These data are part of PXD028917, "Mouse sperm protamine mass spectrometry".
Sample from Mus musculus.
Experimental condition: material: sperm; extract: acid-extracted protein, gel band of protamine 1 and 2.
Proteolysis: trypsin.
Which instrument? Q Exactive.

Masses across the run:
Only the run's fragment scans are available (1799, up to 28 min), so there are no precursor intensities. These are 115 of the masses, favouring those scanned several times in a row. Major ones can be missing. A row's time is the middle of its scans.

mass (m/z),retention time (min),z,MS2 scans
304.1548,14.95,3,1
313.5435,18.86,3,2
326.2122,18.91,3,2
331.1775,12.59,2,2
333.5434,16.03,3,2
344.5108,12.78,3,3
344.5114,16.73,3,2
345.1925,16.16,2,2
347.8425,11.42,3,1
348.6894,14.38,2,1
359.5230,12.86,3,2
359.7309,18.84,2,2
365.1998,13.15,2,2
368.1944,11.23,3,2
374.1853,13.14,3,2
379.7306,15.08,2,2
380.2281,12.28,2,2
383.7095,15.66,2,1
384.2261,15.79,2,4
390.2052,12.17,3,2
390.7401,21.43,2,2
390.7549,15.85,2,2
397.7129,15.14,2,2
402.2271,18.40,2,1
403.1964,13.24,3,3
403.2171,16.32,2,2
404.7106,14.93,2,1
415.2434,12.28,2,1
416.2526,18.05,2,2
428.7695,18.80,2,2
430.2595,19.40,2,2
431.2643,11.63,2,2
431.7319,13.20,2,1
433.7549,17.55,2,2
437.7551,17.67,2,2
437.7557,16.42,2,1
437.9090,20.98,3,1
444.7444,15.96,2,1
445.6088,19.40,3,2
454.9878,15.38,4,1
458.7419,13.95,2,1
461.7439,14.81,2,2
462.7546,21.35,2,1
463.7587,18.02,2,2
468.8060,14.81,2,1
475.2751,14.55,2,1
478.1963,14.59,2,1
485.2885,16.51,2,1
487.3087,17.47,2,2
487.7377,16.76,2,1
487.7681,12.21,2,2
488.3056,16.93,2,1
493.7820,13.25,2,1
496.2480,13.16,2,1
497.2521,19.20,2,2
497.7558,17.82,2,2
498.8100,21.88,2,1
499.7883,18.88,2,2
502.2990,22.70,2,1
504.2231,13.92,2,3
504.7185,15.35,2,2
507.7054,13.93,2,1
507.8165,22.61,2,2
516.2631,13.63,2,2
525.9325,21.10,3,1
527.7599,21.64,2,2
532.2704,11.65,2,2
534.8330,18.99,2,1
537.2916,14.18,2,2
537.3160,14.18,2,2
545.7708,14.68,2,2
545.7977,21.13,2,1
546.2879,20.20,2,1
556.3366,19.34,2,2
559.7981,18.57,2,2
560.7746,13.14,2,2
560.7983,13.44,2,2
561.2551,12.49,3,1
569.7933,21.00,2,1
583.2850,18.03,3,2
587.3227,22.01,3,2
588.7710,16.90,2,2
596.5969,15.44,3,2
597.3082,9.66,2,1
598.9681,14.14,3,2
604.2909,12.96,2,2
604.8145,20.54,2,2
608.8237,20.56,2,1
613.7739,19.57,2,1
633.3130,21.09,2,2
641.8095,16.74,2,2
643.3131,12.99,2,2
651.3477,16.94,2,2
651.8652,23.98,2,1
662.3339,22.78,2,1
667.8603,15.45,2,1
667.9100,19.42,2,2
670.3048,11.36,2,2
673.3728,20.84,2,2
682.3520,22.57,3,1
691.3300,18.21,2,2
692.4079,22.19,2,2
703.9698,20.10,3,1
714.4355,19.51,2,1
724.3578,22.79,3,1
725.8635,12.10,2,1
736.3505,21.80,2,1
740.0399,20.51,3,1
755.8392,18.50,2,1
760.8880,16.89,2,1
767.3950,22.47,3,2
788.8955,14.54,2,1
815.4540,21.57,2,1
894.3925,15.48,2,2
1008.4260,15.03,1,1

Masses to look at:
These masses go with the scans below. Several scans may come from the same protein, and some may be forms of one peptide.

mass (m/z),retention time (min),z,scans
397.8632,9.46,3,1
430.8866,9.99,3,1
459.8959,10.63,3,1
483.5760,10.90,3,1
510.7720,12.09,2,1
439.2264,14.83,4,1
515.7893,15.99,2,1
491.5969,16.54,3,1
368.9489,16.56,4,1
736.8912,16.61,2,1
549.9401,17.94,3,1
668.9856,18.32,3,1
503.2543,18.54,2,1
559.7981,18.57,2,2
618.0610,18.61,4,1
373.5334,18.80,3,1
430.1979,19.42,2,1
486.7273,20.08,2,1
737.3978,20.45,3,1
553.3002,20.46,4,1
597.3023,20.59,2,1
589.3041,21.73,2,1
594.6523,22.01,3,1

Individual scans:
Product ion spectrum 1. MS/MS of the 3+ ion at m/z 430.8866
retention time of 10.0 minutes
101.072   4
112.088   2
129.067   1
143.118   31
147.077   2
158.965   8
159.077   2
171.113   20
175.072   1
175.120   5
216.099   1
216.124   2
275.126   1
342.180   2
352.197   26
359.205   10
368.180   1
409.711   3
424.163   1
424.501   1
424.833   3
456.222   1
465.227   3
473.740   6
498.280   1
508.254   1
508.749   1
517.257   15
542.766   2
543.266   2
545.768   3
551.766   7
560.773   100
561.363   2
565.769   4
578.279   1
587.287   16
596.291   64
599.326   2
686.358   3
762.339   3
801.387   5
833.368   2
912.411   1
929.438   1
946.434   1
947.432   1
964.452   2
Best candidate: VASSQDSTRPSR (confidence 0.99)
Matched peaks:
| m/z | ion |
|---|---|
| 101.072 | imm(Q) |
| 112.088 | imm(R-NH3) |
| 143.118 | a2+ |
| 147.077 | internal-SS-CO |
| 159.077 | internal-AS |
| 171.113 | b2+ |
| 175.072 | internal-SS |
| 175.120 | y1+ |
| 216.099 | internal-SQ |
| 342.180 | y3-NH3+ |
| 352.197 | y6++ |
| 359.205 | y3+ |
| 409.711 | y7++ |
| 465.227 | y8-NH3++ |
| 473.740 | y8++ |
| 498.280 | y4-NH3+ |
| 508.254 | y9-H2O++ |
| 517.257 | y9++ |
| 551.766 | y10-H2O++ |
| 560.773 | y10++ |
| 587.287 | y11-H2O++ |
| 596.291 | y11++ |
| 599.326 | y5-NH3+ |
| 686.358 | y6-NH3+ |
| 801.387 | y7-NH3+ |
| 929.438 | y8-NH3+ |

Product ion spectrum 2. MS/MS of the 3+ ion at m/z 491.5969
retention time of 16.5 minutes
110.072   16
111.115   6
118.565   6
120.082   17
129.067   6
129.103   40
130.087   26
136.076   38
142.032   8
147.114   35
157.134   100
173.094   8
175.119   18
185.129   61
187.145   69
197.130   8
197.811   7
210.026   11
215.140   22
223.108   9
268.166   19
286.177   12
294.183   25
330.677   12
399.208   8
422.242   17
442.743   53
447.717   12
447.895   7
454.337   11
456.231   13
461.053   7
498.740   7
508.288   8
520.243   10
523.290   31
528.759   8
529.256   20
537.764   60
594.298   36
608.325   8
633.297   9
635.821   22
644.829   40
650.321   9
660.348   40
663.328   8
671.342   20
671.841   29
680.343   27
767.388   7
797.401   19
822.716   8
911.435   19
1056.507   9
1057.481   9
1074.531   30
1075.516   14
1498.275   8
Best candidate: LATLYNHHTGAFK (confidence 0.99)
Matched peaks:
| m/z | ion |
|---|---|
| 110.072 | imm(H) |
| 120.082 | imm(F) |
| 129.067 | internal-GA |
| 129.103 | y1-H2O+ |
| 130.087 | y1-NH3+ |
| 136.076 | imm(Y) |
| 147.114 | y1+ |
| 157.134 | a2+ |
| 173.094 | internal-AT |
| 185.129 | b2+ |
| 187.145 | internal-TL-CO |
| 197.130 | internal-TL-H2O |
| 215.140 | internal-TL |
| 268.166 | b3-H2O+ |
| 286.177 | b3+ |
| 294.183 | y2+ |
| 330.677 | y6++ |
| 399.208 | y7++ |
| 422.242 | y4+ |
| 447.717 | y8-NH3++ |
| 456.231 | y8++ |
| 523.290 | y5+ |
| 528.759 | y9-H2O++ |
| 529.256 | y9-NH3++ |
| 537.764 | y9++ |
| 594.298 | y10++ |
| 635.821 | y11-H2O++ |
| 644.829 | y11++ |
| 660.348 | y6+ |
| 671.342 | y12-H2O++ |
| 671.841 | y12-NH3++ |
| 680.343 | y12++ |
| 797.401 | y7+ |
| 1056.507 | y9-H2O+ |
| 1057.481 | y9-NH3+ |

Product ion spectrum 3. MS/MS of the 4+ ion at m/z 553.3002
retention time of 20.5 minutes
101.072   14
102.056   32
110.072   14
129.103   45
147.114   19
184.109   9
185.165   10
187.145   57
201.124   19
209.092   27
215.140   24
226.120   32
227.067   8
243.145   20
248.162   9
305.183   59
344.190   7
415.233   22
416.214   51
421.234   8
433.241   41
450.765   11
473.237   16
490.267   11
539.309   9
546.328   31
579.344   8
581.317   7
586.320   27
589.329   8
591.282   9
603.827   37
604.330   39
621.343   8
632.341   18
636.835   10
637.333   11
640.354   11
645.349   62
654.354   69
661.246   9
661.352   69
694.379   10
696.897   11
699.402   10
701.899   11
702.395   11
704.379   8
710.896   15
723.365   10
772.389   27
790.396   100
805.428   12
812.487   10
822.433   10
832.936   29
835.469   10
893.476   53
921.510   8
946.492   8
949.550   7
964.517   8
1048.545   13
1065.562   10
Best candidate: NKTEILLHQETIEDIQGTK (confidence 0.99)
Matched peaks:
| m/z | ion |
|---|---|
| 101.072 | imm(Q) |
| 102.056 | imm(E) |
| 110.072 | imm(H) |
| 129.103 | y1-H2O+ |
| 147.114 | y1+ |
| 187.145 | internal-TI-CO |
| 215.140 | internal-TI |
| 226.120 | b2-NH3+ |
| 243.145 | b2+ |
| 248.162 | y2+ |
| 305.183 | y3+ |
| 344.190 | b3+ |
| 415.233 | y4-H2O+ |
| 416.214 | y4-NH3+ |
| 433.241 | y4+ |
| 473.237 | b4+ |
| 539.309 | b9++ |
| 546.328 | y5+ |
| 586.320 | b5+ |
| 603.827 | b10++ |
| 604.330 | b10++ isotope |
| 645.349 | b11-H2O++ |
| 654.354 | b11++ |
| 661.352 | y6+ |
| 699.402 | b6+ |
| 701.899 | b12-H2O++ |
| 702.395 | b12-H2O++ isotope |
| 710.896 | b12++ |
| 772.389 | y7-H2O+ |
| 790.396 | y7+ |
| 812.487 | b7+ |
| 832.936 | b14++ |
| 949.550 | b8+ |

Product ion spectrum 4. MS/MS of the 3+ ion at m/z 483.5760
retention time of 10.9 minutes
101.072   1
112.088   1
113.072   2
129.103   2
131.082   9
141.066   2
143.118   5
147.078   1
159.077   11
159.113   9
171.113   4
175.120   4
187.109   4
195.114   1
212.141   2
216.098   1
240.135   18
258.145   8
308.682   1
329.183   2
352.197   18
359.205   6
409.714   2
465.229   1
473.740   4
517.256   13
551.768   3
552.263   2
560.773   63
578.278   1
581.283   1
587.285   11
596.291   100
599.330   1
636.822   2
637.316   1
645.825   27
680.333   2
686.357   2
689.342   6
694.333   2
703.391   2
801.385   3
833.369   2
Against scan 1, this peptide measures about 158.07 Da heavier. Recurring here: that scan's y1+, y3+, y6++, y7++, y8++, y9++, y10++ and y11++. Moved by the same mass: that scan's b2+ to 329.183 (b4+ here).
Best candidate: ASVASSQDSTRPSR (confidence 0.99)
Matched peaks:
| m/z | ion |
|---|---|
| 101.072 | imm(Q) |
| 112.088 | imm(R-NH3) |
| 131.082 | a2+ |
| 141.066 | b2-H2O+ |
| 143.118 | internal-VA-CO |
| 159.077 | b2+ |
| 159.113 | internal-SV-CO |
| 171.113 | internal-VA |
| 175.120 | y1+ |
| 187.109 | internal-SV |
| 216.098 | internal-SQ |
| 240.135 | b3-H2O+ |
| 258.145 | b3+ |
| 308.682 | y5++ |
| 329.183 | b4+ |
| 352.197 | y6++ |
| 359.205 | y3+ |
| 409.714 | y7++ |
| 465.229 | y8-NH3++ |
| 473.740 | y8++ |
| 517.256 | y9++ |
| 551.768 | y10-H2O++ |
| 552.263 | y10-NH3++ |
| 560.773 | y10++ |
| 587.285 | y11-H2O++ |
| 596.291 | y11++ |
| 599.330 | y5-NH3+ |
| 636.822 | y12-H2O++ |
| 637.316 | y12-NH3++ |
| 645.825 | y12++ |
| 680.333 | y13-H2O++ |
| 686.357 | y6-NH3+ |
| 689.342 | y13++ |
| 703.391 | y6+ |
| 801.385 | y7-NH3+ |
| 833.369 | b9+ |

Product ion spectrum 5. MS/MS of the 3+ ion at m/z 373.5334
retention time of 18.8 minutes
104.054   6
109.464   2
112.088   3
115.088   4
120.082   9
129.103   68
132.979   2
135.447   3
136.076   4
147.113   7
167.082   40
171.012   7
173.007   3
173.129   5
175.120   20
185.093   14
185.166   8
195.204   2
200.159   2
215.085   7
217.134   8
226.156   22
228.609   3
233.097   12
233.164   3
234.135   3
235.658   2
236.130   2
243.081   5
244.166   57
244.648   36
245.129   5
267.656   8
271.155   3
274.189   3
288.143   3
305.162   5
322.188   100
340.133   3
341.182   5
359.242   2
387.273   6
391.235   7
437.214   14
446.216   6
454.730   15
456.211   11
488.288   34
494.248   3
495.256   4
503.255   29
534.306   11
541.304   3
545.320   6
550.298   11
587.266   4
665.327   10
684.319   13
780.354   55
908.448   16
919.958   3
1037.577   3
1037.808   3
Best candidate: IPKDDLDFR (confidence 0.99)
Matched peaks:
| m/z | ion |
|---|---|
| 112.088 | imm(R-NH3) |
| 120.082 | imm(F) |
| 175.120 | y1+ |
| 305.162 | y2-NH3+ |
| 322.188 | y2+ |
| 341.182 | internal-PKD |
| 437.214 | y3+ |
| 446.216 | y7-NH3++ |
| 454.730 | y7++ |
| 456.211 | internal-PKDD |
| 494.248 | y8-H2O++ |
| 503.255 | y8++ |
| 550.298 | y4+ |
| 665.327 | y5+ |
| 684.319 | internal-PKDDLD |
| 780.354 | y6+ |
| 908.448 | y7+ |

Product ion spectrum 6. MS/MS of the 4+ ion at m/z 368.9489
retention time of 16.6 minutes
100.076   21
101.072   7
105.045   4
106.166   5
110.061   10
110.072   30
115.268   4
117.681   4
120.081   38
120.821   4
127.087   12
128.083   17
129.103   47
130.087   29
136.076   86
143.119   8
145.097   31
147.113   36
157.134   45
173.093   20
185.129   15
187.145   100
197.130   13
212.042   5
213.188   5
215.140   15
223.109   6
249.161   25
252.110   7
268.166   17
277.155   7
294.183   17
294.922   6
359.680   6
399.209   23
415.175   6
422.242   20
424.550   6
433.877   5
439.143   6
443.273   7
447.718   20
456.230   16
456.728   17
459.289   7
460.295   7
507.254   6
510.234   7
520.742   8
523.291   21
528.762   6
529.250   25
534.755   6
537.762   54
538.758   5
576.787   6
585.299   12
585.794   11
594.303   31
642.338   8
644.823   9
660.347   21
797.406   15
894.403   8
The same neutral mass as scan 2, at another charge and at about the same time. Recurring here: scan 2's y5+, y6+, y7+, y7++, y8++, y9++, y10++ and y11++.
Best candidate: LATLYNHHTGAFK (confidence 0.99)
Matched peaks:
| m/z | ion |
|---|---|
| 110.072 | imm(H) |
| 120.081 | imm(F) |
| 129.103 | y1-H2O+ |
| 130.087 | y1-NH3+ |
| 136.076 | imm(Y) |
| 145.097 | internal-AT-CO |
| 147.113 | y1+ |
| 157.134 | a2+ |
| 173.093 | internal-AT |
| 185.129 | b2+ |
| 187.145 | internal-TL-CO |
| 197.130 | internal-TL-H2O |
| 215.140 | internal-TL |
| 252.110 | internal-NH |
| 268.166 | b3-H2O+ |
| 277.155 | y2-NH3+ |
| 294.183 | y2+ |
| 399.209 | y7++ |
| 415.175 | internal-YNH |
| 422.242 | y4+ |
| 447.718 | y8-NH3++ |
| 456.230 | y8++ |
| 456.728 | y8++ isotope |
| 523.291 | y5+ |
| 528.762 | y9-H2O++ |
| 529.250 | y9-NH3++ |
| 537.762 | y9++ |
| 585.299 | y10-H2O++ |
| 585.794 | y10-NH3++ |
| 594.303 | y10++ |
| 642.338 | y6-H2O+ |
| 644.823 | y11++ |
| 660.347 | y6+ |
| 797.406 | y7+ |

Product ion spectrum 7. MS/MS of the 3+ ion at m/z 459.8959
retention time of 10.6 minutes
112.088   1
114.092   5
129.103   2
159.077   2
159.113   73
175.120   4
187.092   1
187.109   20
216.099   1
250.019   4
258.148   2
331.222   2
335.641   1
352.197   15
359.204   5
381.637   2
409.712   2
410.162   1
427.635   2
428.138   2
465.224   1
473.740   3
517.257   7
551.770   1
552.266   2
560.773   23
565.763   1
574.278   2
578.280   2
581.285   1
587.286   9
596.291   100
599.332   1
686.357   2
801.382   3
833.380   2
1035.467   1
Against scan 4, the neutral mass is about 71.04 Da lighter. The peaks in common include scan 4's y1+, y3+, y6++, y7++, y8++, y9++, y10++ and y11++. Moved by the same mass: scan 4's b3+ to 187.109 (b2+ here), b4+ to 258.148 (b3+ here).
Best candidate: SVASSQDSTRPSR (confidence 0.99)
Matched peaks:
| m/z | ion |
|---|---|
| 112.088 | imm(R-NH3) |
| 159.077 | internal-AS |
| 159.113 | a2+ |
| 175.120 | y1+ |
| 187.109 | b2+ |
| 216.099 | internal-SQ |
| 258.148 | b3+ |
| 352.197 | y6++ |
| 359.204 | y3+ |
| 409.712 | y7++ |
| 465.224 | y8-NH3++ |
| 473.740 | y8++ |
| 517.257 | y9++ |
| 551.770 | y10-H2O++ |
| 552.266 | y10-H2O++ isotope |
| 560.773 | y10++ |
| 587.286 | y11-H2O++ |
| 596.291 | y11++ |
| 599.332 | y5-NH3+ |
| 686.357 | y6-NH3+ |
| 801.382 | y7-NH3+ |

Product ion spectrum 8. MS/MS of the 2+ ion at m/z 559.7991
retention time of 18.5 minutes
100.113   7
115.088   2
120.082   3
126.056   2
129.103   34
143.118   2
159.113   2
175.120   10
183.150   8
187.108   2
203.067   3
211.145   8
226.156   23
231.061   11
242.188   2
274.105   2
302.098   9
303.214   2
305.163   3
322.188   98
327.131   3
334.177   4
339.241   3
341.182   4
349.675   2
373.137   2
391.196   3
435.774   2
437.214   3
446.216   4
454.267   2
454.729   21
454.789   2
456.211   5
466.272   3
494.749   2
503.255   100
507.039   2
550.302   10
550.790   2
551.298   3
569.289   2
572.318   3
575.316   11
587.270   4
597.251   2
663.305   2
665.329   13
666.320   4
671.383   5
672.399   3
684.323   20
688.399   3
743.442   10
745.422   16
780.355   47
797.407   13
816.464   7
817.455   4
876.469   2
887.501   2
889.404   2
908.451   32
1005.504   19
The same neutral mass as scan 5, in a different charge state and at about the same time. The peaks in common include scan 5's y2+, y3+, y4+, y5+, y6+, y7+, y7++ and y8++.
Best candidate: IPKDDLDFR (confidence 0.99)
Matched peaks:
| m/z | ion |
|---|---|
| 120.082 | imm(F) |
| 175.120 | y1+ |
| 183.150 | a2+ |
| 203.067 | internal-DD-CO |
| 211.145 | b2+ |
| 226.156 | internal-PK |
| 231.061 | internal-DD |
| 305.163 | y2-NH3+ |
| 322.188 | y2+ |
| 339.241 | b3+ |
| 341.182 | internal-PKD |
| 437.214 | y3+ |
| 446.216 | y7-NH3++ |
| 454.267 | b4+ |
| 454.729 | y7++ |
| 456.211 | internal-PKDD |
| 503.255 | y8++ |
| 550.302 | y4+ |
| 550.790 | precursor-H2O++ |
| 569.289 | b5+ |
| 665.329 | y5+ |
| 684.323 | internal-PKDDLD |
| 780.355 | y6+ |
| 797.407 | b7+ |
| 908.451 | y7+ |
| 1005.504 | y8+ |

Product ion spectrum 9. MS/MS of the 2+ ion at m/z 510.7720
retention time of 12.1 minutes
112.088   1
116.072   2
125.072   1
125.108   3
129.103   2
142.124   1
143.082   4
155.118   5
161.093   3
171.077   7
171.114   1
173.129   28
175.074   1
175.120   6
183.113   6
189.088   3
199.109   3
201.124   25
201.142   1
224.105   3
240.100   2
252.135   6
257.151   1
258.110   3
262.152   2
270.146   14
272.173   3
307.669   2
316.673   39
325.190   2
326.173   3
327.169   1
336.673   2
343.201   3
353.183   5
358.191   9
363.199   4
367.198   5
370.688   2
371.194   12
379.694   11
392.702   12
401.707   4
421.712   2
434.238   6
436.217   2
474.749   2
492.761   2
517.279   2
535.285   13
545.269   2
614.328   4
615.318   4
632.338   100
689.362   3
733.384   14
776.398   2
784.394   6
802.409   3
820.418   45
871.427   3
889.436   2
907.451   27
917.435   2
Best candidate: LSSTPTATSR (confidence 0.99)
Matched peaks:
| m/z | ion |
|---|---|
| 112.088 | imm(R-NH3) |
| 161.093 | internal-ST-CO |
| 171.077 | internal-ST-H2O |
| 171.114 | internal-TP-CO |
| 173.129 | a2+ |
| 175.074 | internal-SS |
| 175.120 | y1+ |
| 183.113 | b2-H2O+ |
| 189.088 | internal-ST |
| 199.109 | internal-TP |
| 201.124 | b2+ |
| 262.152 | y2+ |
| 270.146 | b3-H2O+ |
| 307.669 | y6-H2O++ |
| 316.673 | y6++ |
| 358.191 | y7-H2O++ |
| 363.199 | y3+ |
| 367.198 | y7++ |
| 371.194 | b4-H2O+ |
| 401.707 | y8-H2O++ |
| 434.238 | y4+ |
| 517.279 | y5-H2O+ |
| 535.285 | y5+ |
| 614.328 | y6-H2O+ |
| 632.338 | y6+ |
| 733.384 | y7+ |
| 802.409 | y8-H2O+ |
| 820.418 | y8+ |
| 889.436 | y9-H2O+ |
| 907.451 | y9+ |

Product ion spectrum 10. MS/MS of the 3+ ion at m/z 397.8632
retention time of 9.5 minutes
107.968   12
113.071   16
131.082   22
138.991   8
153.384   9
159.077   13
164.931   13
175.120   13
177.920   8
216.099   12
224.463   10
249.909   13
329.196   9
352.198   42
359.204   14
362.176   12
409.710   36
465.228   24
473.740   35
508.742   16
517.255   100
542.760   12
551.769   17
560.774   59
Compared with scan 1, the neutral mass is about 99.07 Da lighter. Shared peaks include that scan's y1+, y3+, y6++, y7++, y8++, y9++ and y10++.
Best candidate: ASSQDSTRPSR (confidence 0.99)
Matched peaks:
| m/z | ion |
|---|---|
| 131.082 | a2+ |
| 159.077 | b2+ |
| 175.120 | y1+ |
| 216.099 | internal-SQ |
| 352.198 | y6++ |
| 359.204 | y3+ |
| 409.710 | y7++ |
| 465.228 | y8-NH3++ |
| 473.740 | y8++ |
| 508.742 | y9-NH3++ |
| 517.255 | y9++ |
| 551.769 | y10-H2O++ |
| 560.774 | y10++ |

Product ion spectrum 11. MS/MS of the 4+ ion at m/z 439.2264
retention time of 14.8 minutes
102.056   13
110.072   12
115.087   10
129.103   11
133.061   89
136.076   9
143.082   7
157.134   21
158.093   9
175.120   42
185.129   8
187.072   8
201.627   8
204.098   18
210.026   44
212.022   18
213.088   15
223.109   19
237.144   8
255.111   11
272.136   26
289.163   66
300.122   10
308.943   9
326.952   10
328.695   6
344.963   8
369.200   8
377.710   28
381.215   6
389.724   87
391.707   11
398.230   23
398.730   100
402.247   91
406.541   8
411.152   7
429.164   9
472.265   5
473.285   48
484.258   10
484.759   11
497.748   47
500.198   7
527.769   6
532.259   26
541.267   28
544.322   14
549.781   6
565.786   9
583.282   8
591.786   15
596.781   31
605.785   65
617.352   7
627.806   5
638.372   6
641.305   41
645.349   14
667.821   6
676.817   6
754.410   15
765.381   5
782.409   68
Best candidate: VRQNFHPDSEAAINR (confidence 0.99)
Matched peaks:
| m/z | ion |
|---|---|
| 102.056 | imm(E) |
| 110.072 | imm(H) |
| 115.087 | internal-AA-CO |
| 143.082 | internal-AA |
| 157.134 | internal-AI-CO |
| 158.093 | y1-NH3+ |
| 175.120 | y1+ |
| 185.129 | internal-AI |
| 201.627 | y3++ |
| 213.088 | internal-PD |
| 237.144 | y4++ |
| 272.136 | y2-NH3+ |
| 289.163 | y2+ |
| 300.122 | internal-PDS |
| 391.707 | b6++ |
| 402.247 | y3+ |
| 429.164 | internal-PDSE |
| 473.285 | y4+ |
| 497.748 | b8++ |
| 500.198 | internal-PDSEA |
| 532.259 | b9-H2O++ |
| 541.267 | b9++ |
| 544.322 | y5+ |
| 596.781 | b10-H2O++ |
| 605.785 | b10++ |
| 617.352 | a5+ |
| 641.305 | b11++ |
| 645.349 | b5+ |
| 667.821 | b12-H2O++ |
| 676.817 | b12++ |
| 754.410 | a6+ |
| 765.381 | b6-NH3+ |
| 782.409 | b6+ |

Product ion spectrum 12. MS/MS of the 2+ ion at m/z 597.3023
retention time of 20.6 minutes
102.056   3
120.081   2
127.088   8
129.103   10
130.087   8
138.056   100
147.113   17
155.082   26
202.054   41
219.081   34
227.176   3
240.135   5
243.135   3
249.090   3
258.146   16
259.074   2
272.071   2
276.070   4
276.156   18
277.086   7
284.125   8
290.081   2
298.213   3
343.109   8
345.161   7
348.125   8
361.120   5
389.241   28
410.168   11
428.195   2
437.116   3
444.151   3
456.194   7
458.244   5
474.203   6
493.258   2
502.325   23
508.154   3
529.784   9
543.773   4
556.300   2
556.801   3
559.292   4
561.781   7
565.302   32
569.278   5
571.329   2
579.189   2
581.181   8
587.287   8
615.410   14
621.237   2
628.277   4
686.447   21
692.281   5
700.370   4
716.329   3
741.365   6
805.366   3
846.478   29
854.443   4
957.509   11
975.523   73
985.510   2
Best candidate: AM[+15.9949]EC[+57.0215]ALLLEK (confidence 0.99)
Matched peaks:
| m/z | ion |
|---|---|
| 102.056 | imm(E) |
| 129.103 | y1-H2O+ |
| 130.087 | y1-NH3+ |
| 147.113 | y1+ |
| 155.082 | b2-CH4SO+ |
| 219.081 | b2+ |
| 227.176 | internal-LL |
| 243.135 | internal-LE |
| 249.090 | internal-M[+15.9949]E-CO |
| 258.146 | y2-H2O+ |
| 259.074 | internal-M[+15.9949]E-H2O |
| 272.071 | internal-EC[+57.0215]-H2O |
| 276.156 | y2+ |
| 277.086 | internal-M[+15.9949]E |
| 284.125 | b3-CH4SO+ |
| 290.081 | internal-EC[+57.0215] |
| 298.213 | internal-ALL |
| 343.109 | internal-EC[+57.0215]A-H2O |
| 345.161 | internal-C[+57.0215]AL |
| 348.125 | b3+ |
| 361.120 | internal-EC[+57.0215]A |
| 389.241 | y3+ |
| 437.116 | internal-M[+15.9949]EC[+57.0215] |
| 458.244 | internal-C[+57.0215]ALL |
| 474.203 | internal-EC[+57.0215]AL |
| 502.325 | y4+ |
| 508.154 | b4+ |
| 529.784 | y9-CH4SO++ |
| 561.781 | y9++ |
| 565.302 | precursor-CH4SO++ |
| 579.189 | b5+ |
| 615.410 | y5+ |
| 628.277 | b6-CH4SO+ |
| 686.447 | y6+ |
| 692.281 | b6+ |
| 741.365 | b7-CH4SO+ |
| 805.366 | b7+ |
| 846.478 | y7+ |
| 854.443 | b8-CH4SO+ |
| 957.509 | y8-H2O+ |
| 975.523 | y8+ |

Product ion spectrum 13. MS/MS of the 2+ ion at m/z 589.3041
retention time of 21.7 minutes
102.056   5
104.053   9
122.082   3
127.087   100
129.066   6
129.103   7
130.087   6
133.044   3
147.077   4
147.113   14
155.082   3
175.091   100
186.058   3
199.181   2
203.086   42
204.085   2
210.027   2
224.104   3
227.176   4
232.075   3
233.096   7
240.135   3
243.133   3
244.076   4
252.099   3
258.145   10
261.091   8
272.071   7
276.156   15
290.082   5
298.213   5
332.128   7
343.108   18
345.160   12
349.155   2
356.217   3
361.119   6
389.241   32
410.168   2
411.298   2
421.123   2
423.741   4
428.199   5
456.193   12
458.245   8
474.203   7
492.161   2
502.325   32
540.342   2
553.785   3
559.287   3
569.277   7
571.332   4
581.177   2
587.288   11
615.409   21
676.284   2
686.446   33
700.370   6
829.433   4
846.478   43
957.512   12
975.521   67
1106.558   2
Compared with scan 12, the neutral mass is about 16.00 Da lighter. Recurring here: that scan's y1+, y2+, y3+, y4+, y5+, y6+, y7+ and y8+. Shifted by that mass, divided by the ion's charge: scan 12's b2+ to 203.086, b3+ to 332.128, b4+ to 492.161, b6+ to 676.284, y9++ to 553.785.
Best candidate: AMEC[+57.0215]ALLLEK (confidence 0.99)
Matched peaks:
| m/z | ion |
|---|---|
| 102.056 | imm(E) |
| 104.053 | imm(M) |
| 129.103 | y1-H2O+ |
| 130.087 | y1-NH3+ |
| 133.044 | imm(C(cam)) |
| 147.113 | y1+ |
| 175.091 | a2+ |
| 199.181 | internal-LL-CO |
| 203.086 | b2+ |
| 227.176 | internal-LL |
| 232.075 | internal-C[+57.0215]A |
| 233.096 | internal-ME-CO |
| 243.133 | internal-LE |
| 258.145 | y2-H2O+ |
| 261.091 | internal-ME |
| 272.071 | internal-EC[+57.0215]-H2O |
| 276.156 | y2+ |
| 290.082 | internal-EC[+57.0215] |
| 298.213 | internal-ALL |
| 332.128 | b3+ |
| 343.108 | internal-EC[+57.0215]A-H2O |
| 345.160 | internal-C[+57.0215]AL |
| 356.217 | internal-LLE |
| 361.119 | internal-EC[+57.0215]A |
| 389.241 | y3+ |
| 411.298 | internal-ALLL |
| 421.123 | internal-MEC[+57.0215] |
| 423.741 | y7++ |
| 458.245 | internal-C[+57.0215]ALL |
| 474.203 | internal-EC[+57.0215]AL |
| 492.161 | b4+ |
| 502.325 | y4+ |
| 553.785 | y9++ |
| 615.409 | y5+ |
| 676.284 | b6+ |
| 686.446 | y6+ |
| 846.478 | y7+ |
| 957.512 | y8-H2O+ |
| 975.521 | y8+ |
| 1106.558 | y9+ |

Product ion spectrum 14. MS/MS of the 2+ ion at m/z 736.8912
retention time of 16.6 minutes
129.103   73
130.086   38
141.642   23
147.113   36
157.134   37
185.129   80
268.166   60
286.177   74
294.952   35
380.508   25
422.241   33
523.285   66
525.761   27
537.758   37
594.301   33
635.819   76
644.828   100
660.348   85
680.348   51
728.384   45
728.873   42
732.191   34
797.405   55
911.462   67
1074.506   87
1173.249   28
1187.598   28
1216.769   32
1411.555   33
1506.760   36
The same neutral mass as scan 2, at another charge and at about the same time. Shared peaks include that scan's y4+, y5+, y6+, y7+, y9++, y10++, y11++ and y12++.
Best candidate: LATLYNHHTGAFK (confidence 0.99)
Matched peaks:
| m/z | ion |
|---|---|
| 129.103 | y1-H2O+ |
| 130.086 | y1-NH3+ |
| 147.113 | y1+ |
| 157.134 | a2+ |
| 185.129 | b2+ |
| 268.166 | b3-H2O+ |
| 286.177 | b3+ |
| 422.241 | y4+ |
| 523.285 | y5+ |
| 537.758 | y9++ |
| 594.301 | y10++ |
| 635.819 | y11-H2O++ |
| 644.828 | y11++ |
| 660.348 | y6+ |
| 680.348 | y12++ |
| 728.384 | precursor-NH3++ |
| 797.405 | y7+ |
| 911.462 | y8+ |
| 1074.506 | y9+ |
| 1187.598 | y10+ |

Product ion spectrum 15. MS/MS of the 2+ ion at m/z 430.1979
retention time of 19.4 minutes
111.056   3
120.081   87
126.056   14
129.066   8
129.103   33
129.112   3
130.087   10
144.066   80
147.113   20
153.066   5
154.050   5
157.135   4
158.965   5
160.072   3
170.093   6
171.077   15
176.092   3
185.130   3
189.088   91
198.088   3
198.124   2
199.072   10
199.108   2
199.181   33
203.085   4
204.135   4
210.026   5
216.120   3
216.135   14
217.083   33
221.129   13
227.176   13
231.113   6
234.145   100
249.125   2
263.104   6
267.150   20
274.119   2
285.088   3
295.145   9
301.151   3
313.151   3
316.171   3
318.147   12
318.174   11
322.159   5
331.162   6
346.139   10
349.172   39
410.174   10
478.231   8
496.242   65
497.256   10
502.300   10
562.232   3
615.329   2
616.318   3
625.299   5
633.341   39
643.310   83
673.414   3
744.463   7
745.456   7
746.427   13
Best candidate: DTFFDSK (confidence 0.95)
Matched peaks:
| m/z | ion |
|---|---|
| 120.081 | imm(F) |
| 129.103 | y1-H2O+ |
| 130.087 | y1-NH3+ |
| 147.113 | y1+ |
| 189.088 | a2+ |
| 199.072 | b2-H2O+ |
| 216.135 | y2-H2O+ |
| 217.083 | b2+ |
| 221.129 | internal-TF-CO |
| 231.113 | internal-TF-H2O |
| 234.145 | y2+ |
| 249.125 | internal-TF |
| 263.104 | internal-FD |
| 267.150 | internal-FF-CO |
| 295.145 | internal-FF |
| 313.151 | y5-H2O++ |
| 322.159 | y5++ |
| 331.162 | y3-H2O+ |
| 346.139 | b3-H2O+ |
| 349.172 | y3+ |
| 410.174 | internal-FFD |
| 478.231 | y4-H2O+ |
| 496.242 | y4+ |
| 625.299 | y5-H2O+ |
| 643.310 | y5+ |

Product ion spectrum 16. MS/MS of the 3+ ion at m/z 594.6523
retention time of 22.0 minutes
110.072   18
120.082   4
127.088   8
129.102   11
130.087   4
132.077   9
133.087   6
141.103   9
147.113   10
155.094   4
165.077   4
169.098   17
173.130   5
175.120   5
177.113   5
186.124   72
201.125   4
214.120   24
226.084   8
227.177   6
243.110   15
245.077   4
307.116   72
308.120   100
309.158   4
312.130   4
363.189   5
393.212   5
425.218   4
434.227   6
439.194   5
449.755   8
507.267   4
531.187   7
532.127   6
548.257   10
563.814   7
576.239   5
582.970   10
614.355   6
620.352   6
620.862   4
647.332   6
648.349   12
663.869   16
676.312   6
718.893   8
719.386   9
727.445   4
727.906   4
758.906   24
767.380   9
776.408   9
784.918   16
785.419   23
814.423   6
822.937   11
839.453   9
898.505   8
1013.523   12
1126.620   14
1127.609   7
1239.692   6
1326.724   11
Best candidate: NVNQSLLDLHTLASEK (confidence 0.99)
Matched peaks:
| m/z | ion |
|---|---|
| 110.072 | imm(H) |
| 129.102 | y1-H2O+ |
| 130.087 | y1-NH3+ |
| 147.113 | y1+ |
| 173.130 | internal-SL-CO |
| 186.124 | a2+ |
| 201.125 | internal-SL |
| 214.120 | b2+ |
| 227.177 | internal-LL |
| 243.110 | internal-NQ |
| 363.189 | y3+ |
| 393.212 | y7++ |
| 434.227 | y4+ |
| 439.194 | b4-NH3+ |
| 449.755 | y8++ |
| 507.267 | y9++ |
| 563.814 | y10++ |
| 620.352 | y11++ |
| 648.349 | y6+ |
| 663.869 | y12++ |
| 718.893 | y13-H2O++ |
| 719.386 | y13-NH3++ |
| 727.906 | y13++ |
| 776.408 | y14-NH3++ |
| 784.918 | y14++ |
| 785.419 | y7+ |
| 898.505 | y8+ |
| 1013.523 | y9+ |
| 1126.620 | y10+ |
| 1239.692 | y11+ |
| 1326.724 | y12+ |

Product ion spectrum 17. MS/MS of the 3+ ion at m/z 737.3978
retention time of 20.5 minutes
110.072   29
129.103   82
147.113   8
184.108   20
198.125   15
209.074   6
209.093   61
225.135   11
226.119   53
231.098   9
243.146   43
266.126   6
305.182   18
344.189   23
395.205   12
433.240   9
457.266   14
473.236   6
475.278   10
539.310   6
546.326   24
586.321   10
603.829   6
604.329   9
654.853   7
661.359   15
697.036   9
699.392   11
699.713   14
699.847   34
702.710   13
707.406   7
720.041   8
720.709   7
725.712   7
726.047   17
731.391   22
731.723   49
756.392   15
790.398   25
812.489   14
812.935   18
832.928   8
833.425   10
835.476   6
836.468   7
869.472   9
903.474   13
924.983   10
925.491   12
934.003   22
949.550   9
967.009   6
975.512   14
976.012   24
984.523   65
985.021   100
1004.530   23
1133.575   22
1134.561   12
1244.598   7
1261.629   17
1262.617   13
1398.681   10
The same neutral mass as scan 3, in a different charge state and at about the same time. Recurring here: that scan's b10++, b14++, y1+, y3+, y4+, y5+, y6+ and y7+.
Best candidate: NKTEILLHQETIEDIQGTK (confidence 0.99)
Matched peaks:
| m/z | ion |
|---|---|
| 110.072 | imm(H) |
| 129.103 | y1-H2O+ |
| 147.113 | y1+ |
| 225.135 | b2-H2O+ |
| 226.119 | b2-NH3+ |
| 231.098 | internal-TE |
| 243.146 | b2+ |
| 266.126 | internal-HQ |
| 305.182 | y3+ |
| 344.189 | b3+ |
| 433.240 | y4+ |
| 457.266 | internal-TEIL |
| 473.236 | b4+ |
| 475.278 | b8++ |
| 539.310 | b9++ |
| 546.326 | y5+ |
| 586.321 | b5+ |
| 603.829 | b10++ |
| 604.329 | b10++ isotope |
| 661.359 | y6+ |
| 699.847 | y12++ |
| 731.391 | precursor-H2O+++ |
| 731.723 | precursor-NH3+++ |
| 756.392 | y13++ |
| 790.398 | y7+ |
| 812.489 | b7+ |
| 812.935 | y14++ |
| 832.928 | b14++ |
| 833.425 | b14++ isotope |
| 869.472 | y15++ |
| 903.474 | y8+ |
| 924.983 | y16-H2O++ |
| 925.491 | y16-NH3++ |
| 934.003 | y16++ |
| 949.550 | b8+ |
| 975.512 | y17-H2O++ |
| 976.012 | y17-NH3++ |
| 984.523 | y17++ |
| 985.021 | y17++ isotope |
| 1004.530 | y9+ |
| 1133.575 | y10+ |
| 1244.598 | y11-NH3+ |
| 1261.629 | y11+ |
| 1398.681 | y12+ |

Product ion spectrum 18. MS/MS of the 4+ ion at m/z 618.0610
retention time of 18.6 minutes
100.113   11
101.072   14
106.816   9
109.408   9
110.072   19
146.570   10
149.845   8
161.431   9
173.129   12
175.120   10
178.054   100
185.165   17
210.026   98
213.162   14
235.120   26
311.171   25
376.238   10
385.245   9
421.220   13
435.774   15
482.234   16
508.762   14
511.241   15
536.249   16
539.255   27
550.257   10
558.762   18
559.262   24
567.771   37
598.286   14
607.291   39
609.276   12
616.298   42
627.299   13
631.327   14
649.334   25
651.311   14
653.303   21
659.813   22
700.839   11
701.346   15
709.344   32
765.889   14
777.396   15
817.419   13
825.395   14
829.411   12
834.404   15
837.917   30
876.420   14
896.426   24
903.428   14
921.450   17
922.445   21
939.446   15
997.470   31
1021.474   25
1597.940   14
Best candidate: ESIHSIQGSIVSPHTAATNGGYSR (confidence 0.99)
Matched peaks:
| m/z | ion |
|---|---|
| 101.072 | imm(Q) |
| 110.072 | imm(H) |
| 175.120 | y1+ |
| 185.165 | internal-IV-CO |
| 213.162 | internal-IV |
| 235.120 | internal-PH |
| 421.220 | internal-VSPH |
| 482.234 | y4+ |
| 536.249 | b5-H2O+ |
| 539.255 | y5+ |
| 558.762 | y11-H2O++ |
| 559.262 | y11-NH3++ |
| 567.771 | y11++ |
| 607.291 | y12-H2O++ |
| 616.298 | y12++ |
| 649.334 | b6-H2O+ |
| 653.303 | y6+ |
| 659.813 | y13++ |
| 700.839 | y14-NH3++ |
| 701.346 | y14-NH3++ isotope |
| 709.344 | y14++ |
| 765.889 | y15++ |
| 777.396 | b7-H2O+ |
| 825.395 | y8+ |
| 829.411 | y17-NH3++ |
| 834.404 | b8-H2O+ |
| 837.917 | y17++ |
| 896.426 | y9+ |
| 921.450 | b9-H2O+ |
| 939.446 | b9+ |
| 997.470 | y10+ |

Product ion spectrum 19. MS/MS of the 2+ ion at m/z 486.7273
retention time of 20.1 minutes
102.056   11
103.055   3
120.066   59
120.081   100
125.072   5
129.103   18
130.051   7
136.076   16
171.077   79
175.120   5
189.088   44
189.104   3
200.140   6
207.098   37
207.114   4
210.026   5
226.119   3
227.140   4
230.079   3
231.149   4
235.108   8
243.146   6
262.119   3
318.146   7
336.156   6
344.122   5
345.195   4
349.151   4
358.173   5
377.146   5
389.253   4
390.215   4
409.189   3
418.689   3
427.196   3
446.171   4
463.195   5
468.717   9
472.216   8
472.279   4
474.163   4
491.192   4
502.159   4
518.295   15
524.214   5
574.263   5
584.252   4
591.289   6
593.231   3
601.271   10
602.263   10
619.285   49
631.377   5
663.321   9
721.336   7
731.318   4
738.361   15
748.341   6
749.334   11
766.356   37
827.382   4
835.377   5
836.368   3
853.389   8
Best candidate: KNDGGFFST (confidence 0.99)
Matched peaks:
| m/z | ion |
|---|---|
| 102.056 | y1-H2O+ |
| 120.066 | y1+ |
| 120.081 | imm(F) |
| 189.088 | y2-H2O+ |
| 207.098 | y2+ |
| 207.114 | internal-FS-CO |
| 226.119 | b2-NH3+ |
| 230.079 | internal-ND |
| 235.108 | internal-FS |
| 243.146 | b2+ |
| 262.119 | internal-GGF |
| 336.156 | y3-H2O+ |
| 344.122 | internal-NDGG |
| 358.173 | b3+ |
| 377.146 | internal-DGGF |
| 409.189 | internal-GGFF |
| 427.196 | b8++ |
| 472.216 | b5+ |
| 591.289 | a6+ |
| 601.271 | b6-H2O+ |
| 602.263 | b6-NH3+ |
| 619.285 | b6+ |
| 738.361 | a7+ |
| 748.341 | b7-H2O+ |
| 749.334 | b7-NH3+ |
| 766.356 | b7+ |
| 835.377 | b8-H2O+ |
| 853.389 | b8+ |

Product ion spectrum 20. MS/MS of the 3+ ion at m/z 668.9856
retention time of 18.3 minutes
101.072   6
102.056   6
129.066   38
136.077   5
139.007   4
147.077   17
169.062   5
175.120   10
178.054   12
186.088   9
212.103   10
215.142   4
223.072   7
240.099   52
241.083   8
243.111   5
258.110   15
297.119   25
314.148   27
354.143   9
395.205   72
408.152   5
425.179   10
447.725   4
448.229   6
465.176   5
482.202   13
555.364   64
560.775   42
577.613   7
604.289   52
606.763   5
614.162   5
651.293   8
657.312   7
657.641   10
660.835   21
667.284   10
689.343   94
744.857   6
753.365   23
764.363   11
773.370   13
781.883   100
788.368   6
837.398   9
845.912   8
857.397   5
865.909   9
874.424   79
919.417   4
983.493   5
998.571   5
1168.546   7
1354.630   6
Best candidate: unknown

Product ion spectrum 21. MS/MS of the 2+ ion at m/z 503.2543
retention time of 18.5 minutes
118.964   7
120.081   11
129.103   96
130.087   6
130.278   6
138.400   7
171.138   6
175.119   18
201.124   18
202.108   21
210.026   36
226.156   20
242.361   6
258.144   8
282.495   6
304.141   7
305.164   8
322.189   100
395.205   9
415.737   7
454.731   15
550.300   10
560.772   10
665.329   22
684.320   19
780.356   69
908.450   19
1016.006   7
Against scan 5, this peptide measures about 113.08 Da lighter. Shared peaks include that scan's y1+, y2+, y4+, y5+, y6+, y7+ and y7++.
Best candidate: PKDDLDFR (confidence 0.99)
Matched peaks:
| m/z | ion |
|---|---|
| 120.081 | imm(F) |
| 175.119 | y1+ |
| 226.156 | b2+ |
| 305.164 | y2-NH3+ |
| 322.189 | y2+ |
| 454.731 | y7++ |
| 550.300 | y4+ |
| 665.329 | y5+ |
| 684.320 | b6+ |
| 780.356 | y6+ |
| 908.450 | y7+ |

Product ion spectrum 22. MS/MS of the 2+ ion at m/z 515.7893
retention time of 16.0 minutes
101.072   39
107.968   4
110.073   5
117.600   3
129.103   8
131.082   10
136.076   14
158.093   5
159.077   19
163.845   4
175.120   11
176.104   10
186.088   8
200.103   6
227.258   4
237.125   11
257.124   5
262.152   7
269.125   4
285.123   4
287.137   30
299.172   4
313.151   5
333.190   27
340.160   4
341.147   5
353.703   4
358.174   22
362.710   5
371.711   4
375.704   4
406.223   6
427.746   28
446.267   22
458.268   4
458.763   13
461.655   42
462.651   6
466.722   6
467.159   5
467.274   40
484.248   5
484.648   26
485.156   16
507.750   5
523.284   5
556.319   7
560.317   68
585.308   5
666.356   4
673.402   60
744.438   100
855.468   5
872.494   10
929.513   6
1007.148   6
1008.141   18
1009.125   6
Best candidate: TGQAINIASR (confidence 0.99)
Matched peaks:
| m/z | ion |
|---|---|
| 101.072 | imm(Q) |
| 131.082 | a2+ |
| 158.093 | y1-NH3+ |
| 159.077 | b2+ |
| 175.120 | y1+ |
| 186.088 | internal-GQ |
| 200.103 | internal-QA |
| 257.124 | internal-GQA |
| 262.152 | y2+ |
| 269.125 | b3-H2O+ |
| 287.137 | b3+ |
| 299.172 | internal-AIN |
| 333.190 | y3+ |
| 340.160 | b4-H2O+ |
| 341.147 | b4-NH3+ |
| 358.174 | b4+ |
| 427.746 | y8-H2O++ |
| 446.267 | y4+ |
| 560.317 | y5+ |
| 585.308 | b6+ |
| 673.402 | y6+ |
| 744.438 | y7+ |
| 855.468 | y8-NH3+ |
| 872.494 | y8+ |
| 929.513 | y9+ |

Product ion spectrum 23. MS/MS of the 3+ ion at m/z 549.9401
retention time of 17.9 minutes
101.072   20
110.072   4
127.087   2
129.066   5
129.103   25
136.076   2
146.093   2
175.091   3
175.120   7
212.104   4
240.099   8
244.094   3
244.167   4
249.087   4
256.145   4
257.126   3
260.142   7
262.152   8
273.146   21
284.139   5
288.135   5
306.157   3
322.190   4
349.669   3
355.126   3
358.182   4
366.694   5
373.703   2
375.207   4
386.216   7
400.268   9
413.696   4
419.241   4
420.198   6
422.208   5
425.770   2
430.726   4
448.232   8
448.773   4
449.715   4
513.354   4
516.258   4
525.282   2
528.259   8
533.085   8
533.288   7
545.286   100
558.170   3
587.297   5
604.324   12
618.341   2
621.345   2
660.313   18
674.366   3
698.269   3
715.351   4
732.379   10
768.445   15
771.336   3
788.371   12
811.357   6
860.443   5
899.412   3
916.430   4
Best candidate: NPAHLAQQQDPWSR (confidence 0.99)
Matched peaks:
| m/z | ion |
|---|---|
| 101.072 | imm(Q) |
| 110.072 | imm(H) |
| 175.120 | y1+ |
| 212.104 | b2+ |
| 244.094 | internal-QD |
| 256.145 | internal-PW-CO |
| 257.126 | internal-QQ |
| 262.152 | y2+ |
| 273.146 | y4++ |
| 284.139 | internal-PW |
| 306.157 | internal-PAH |
| 322.190 | internal-AHL |
| 358.182 | b7-NH3++ |
| 366.694 | b7++ |
| 419.241 | internal-PAHL |
| 420.198 | b4+ |
| 422.208 | b8-NH3++ |
| 430.726 | b8++ |
| 448.232 | y3+ |
| 449.715 | y7-H2O++ |
| 516.258 | b5-NH3+ |
| 528.259 | y4-NH3+ |
| 533.288 | b5+ |
| 545.286 | y4+ |
| 587.297 | b6-NH3+ |
| 604.324 | b6+ |
| 618.341 | internal-PAHLAQ |
| 660.313 | y5+ |
| 715.351 | b7-NH3+ |
| 732.379 | b7+ |
| 788.371 | y6+ |
| 860.443 | b8+ |
| 899.412 | y7-NH3+ |
| 916.430 | y7+ |

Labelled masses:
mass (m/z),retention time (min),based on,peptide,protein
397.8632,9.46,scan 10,ASSQDSTRPSR,Ftmt
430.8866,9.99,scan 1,VASSQDSTRPSR,Ftmt
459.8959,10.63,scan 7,SVASSQDSTRPSR,Ftmt
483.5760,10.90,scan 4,ASVASSQDSTRPSR,Ftmt
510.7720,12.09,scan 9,LSSTPTATSR,Cfap276
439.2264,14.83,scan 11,VRQNFHPDSEAAINR,Ftmt
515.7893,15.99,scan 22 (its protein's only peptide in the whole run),TGQAINIASR,Dynlt2 (rests on one peptide)
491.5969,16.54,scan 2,LATLYNHHTGAFK,Cfap276
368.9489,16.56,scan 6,LATLYNHHTGAFK,Cfap276
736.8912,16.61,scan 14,LATLYNHHTGAFK,Cfap276
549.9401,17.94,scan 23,NPAHLAQQQDPWSR,Cfap276
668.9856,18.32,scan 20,unlabelled,-
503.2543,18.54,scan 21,PKDDLDFR,Cfap276
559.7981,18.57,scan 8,IPKDDLDFR,Cfap276
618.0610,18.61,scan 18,ESIHSIQGSIVSPHTAATNGGYSR,Cfap276
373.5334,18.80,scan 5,IPKDDLDFR,Cfap276
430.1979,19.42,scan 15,DTFFDSK,Cfap276
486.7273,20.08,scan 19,KNDGGFFST,Cfap276
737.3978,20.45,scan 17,NKTEILLHQETIEDIQGTK,Cfap276
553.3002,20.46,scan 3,NKTEILLHQETIEDIQGTK,Cfap276
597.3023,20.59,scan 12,AM[+15.9949]EC[+57.0215]ALLLEK,Ftmt
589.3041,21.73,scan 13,AMEC[+57.0215]ALLLEK,Ftmt
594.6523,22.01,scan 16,NVNQSLLDLHTLASEK,Ftmt

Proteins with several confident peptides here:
- Scans 1, 4, 7, 10, 11, 12, 13 and 16: 7 peptides of Ferritin, mitochondrial (Ftmt, Q9D5H4). These scans cover residues 50-78 and 155-180 of its 237 residues.
- Scans 2, 3, 5, 6, 8, 9, 14, 15, 17, 18, 19, 21 and 23: 9 peptides of Cilia- and flagella-associated protein 276 (Cfap276, Q9DAD0). These scans cover residues 33-56, 59-106 and 136-168 of its 168 residues.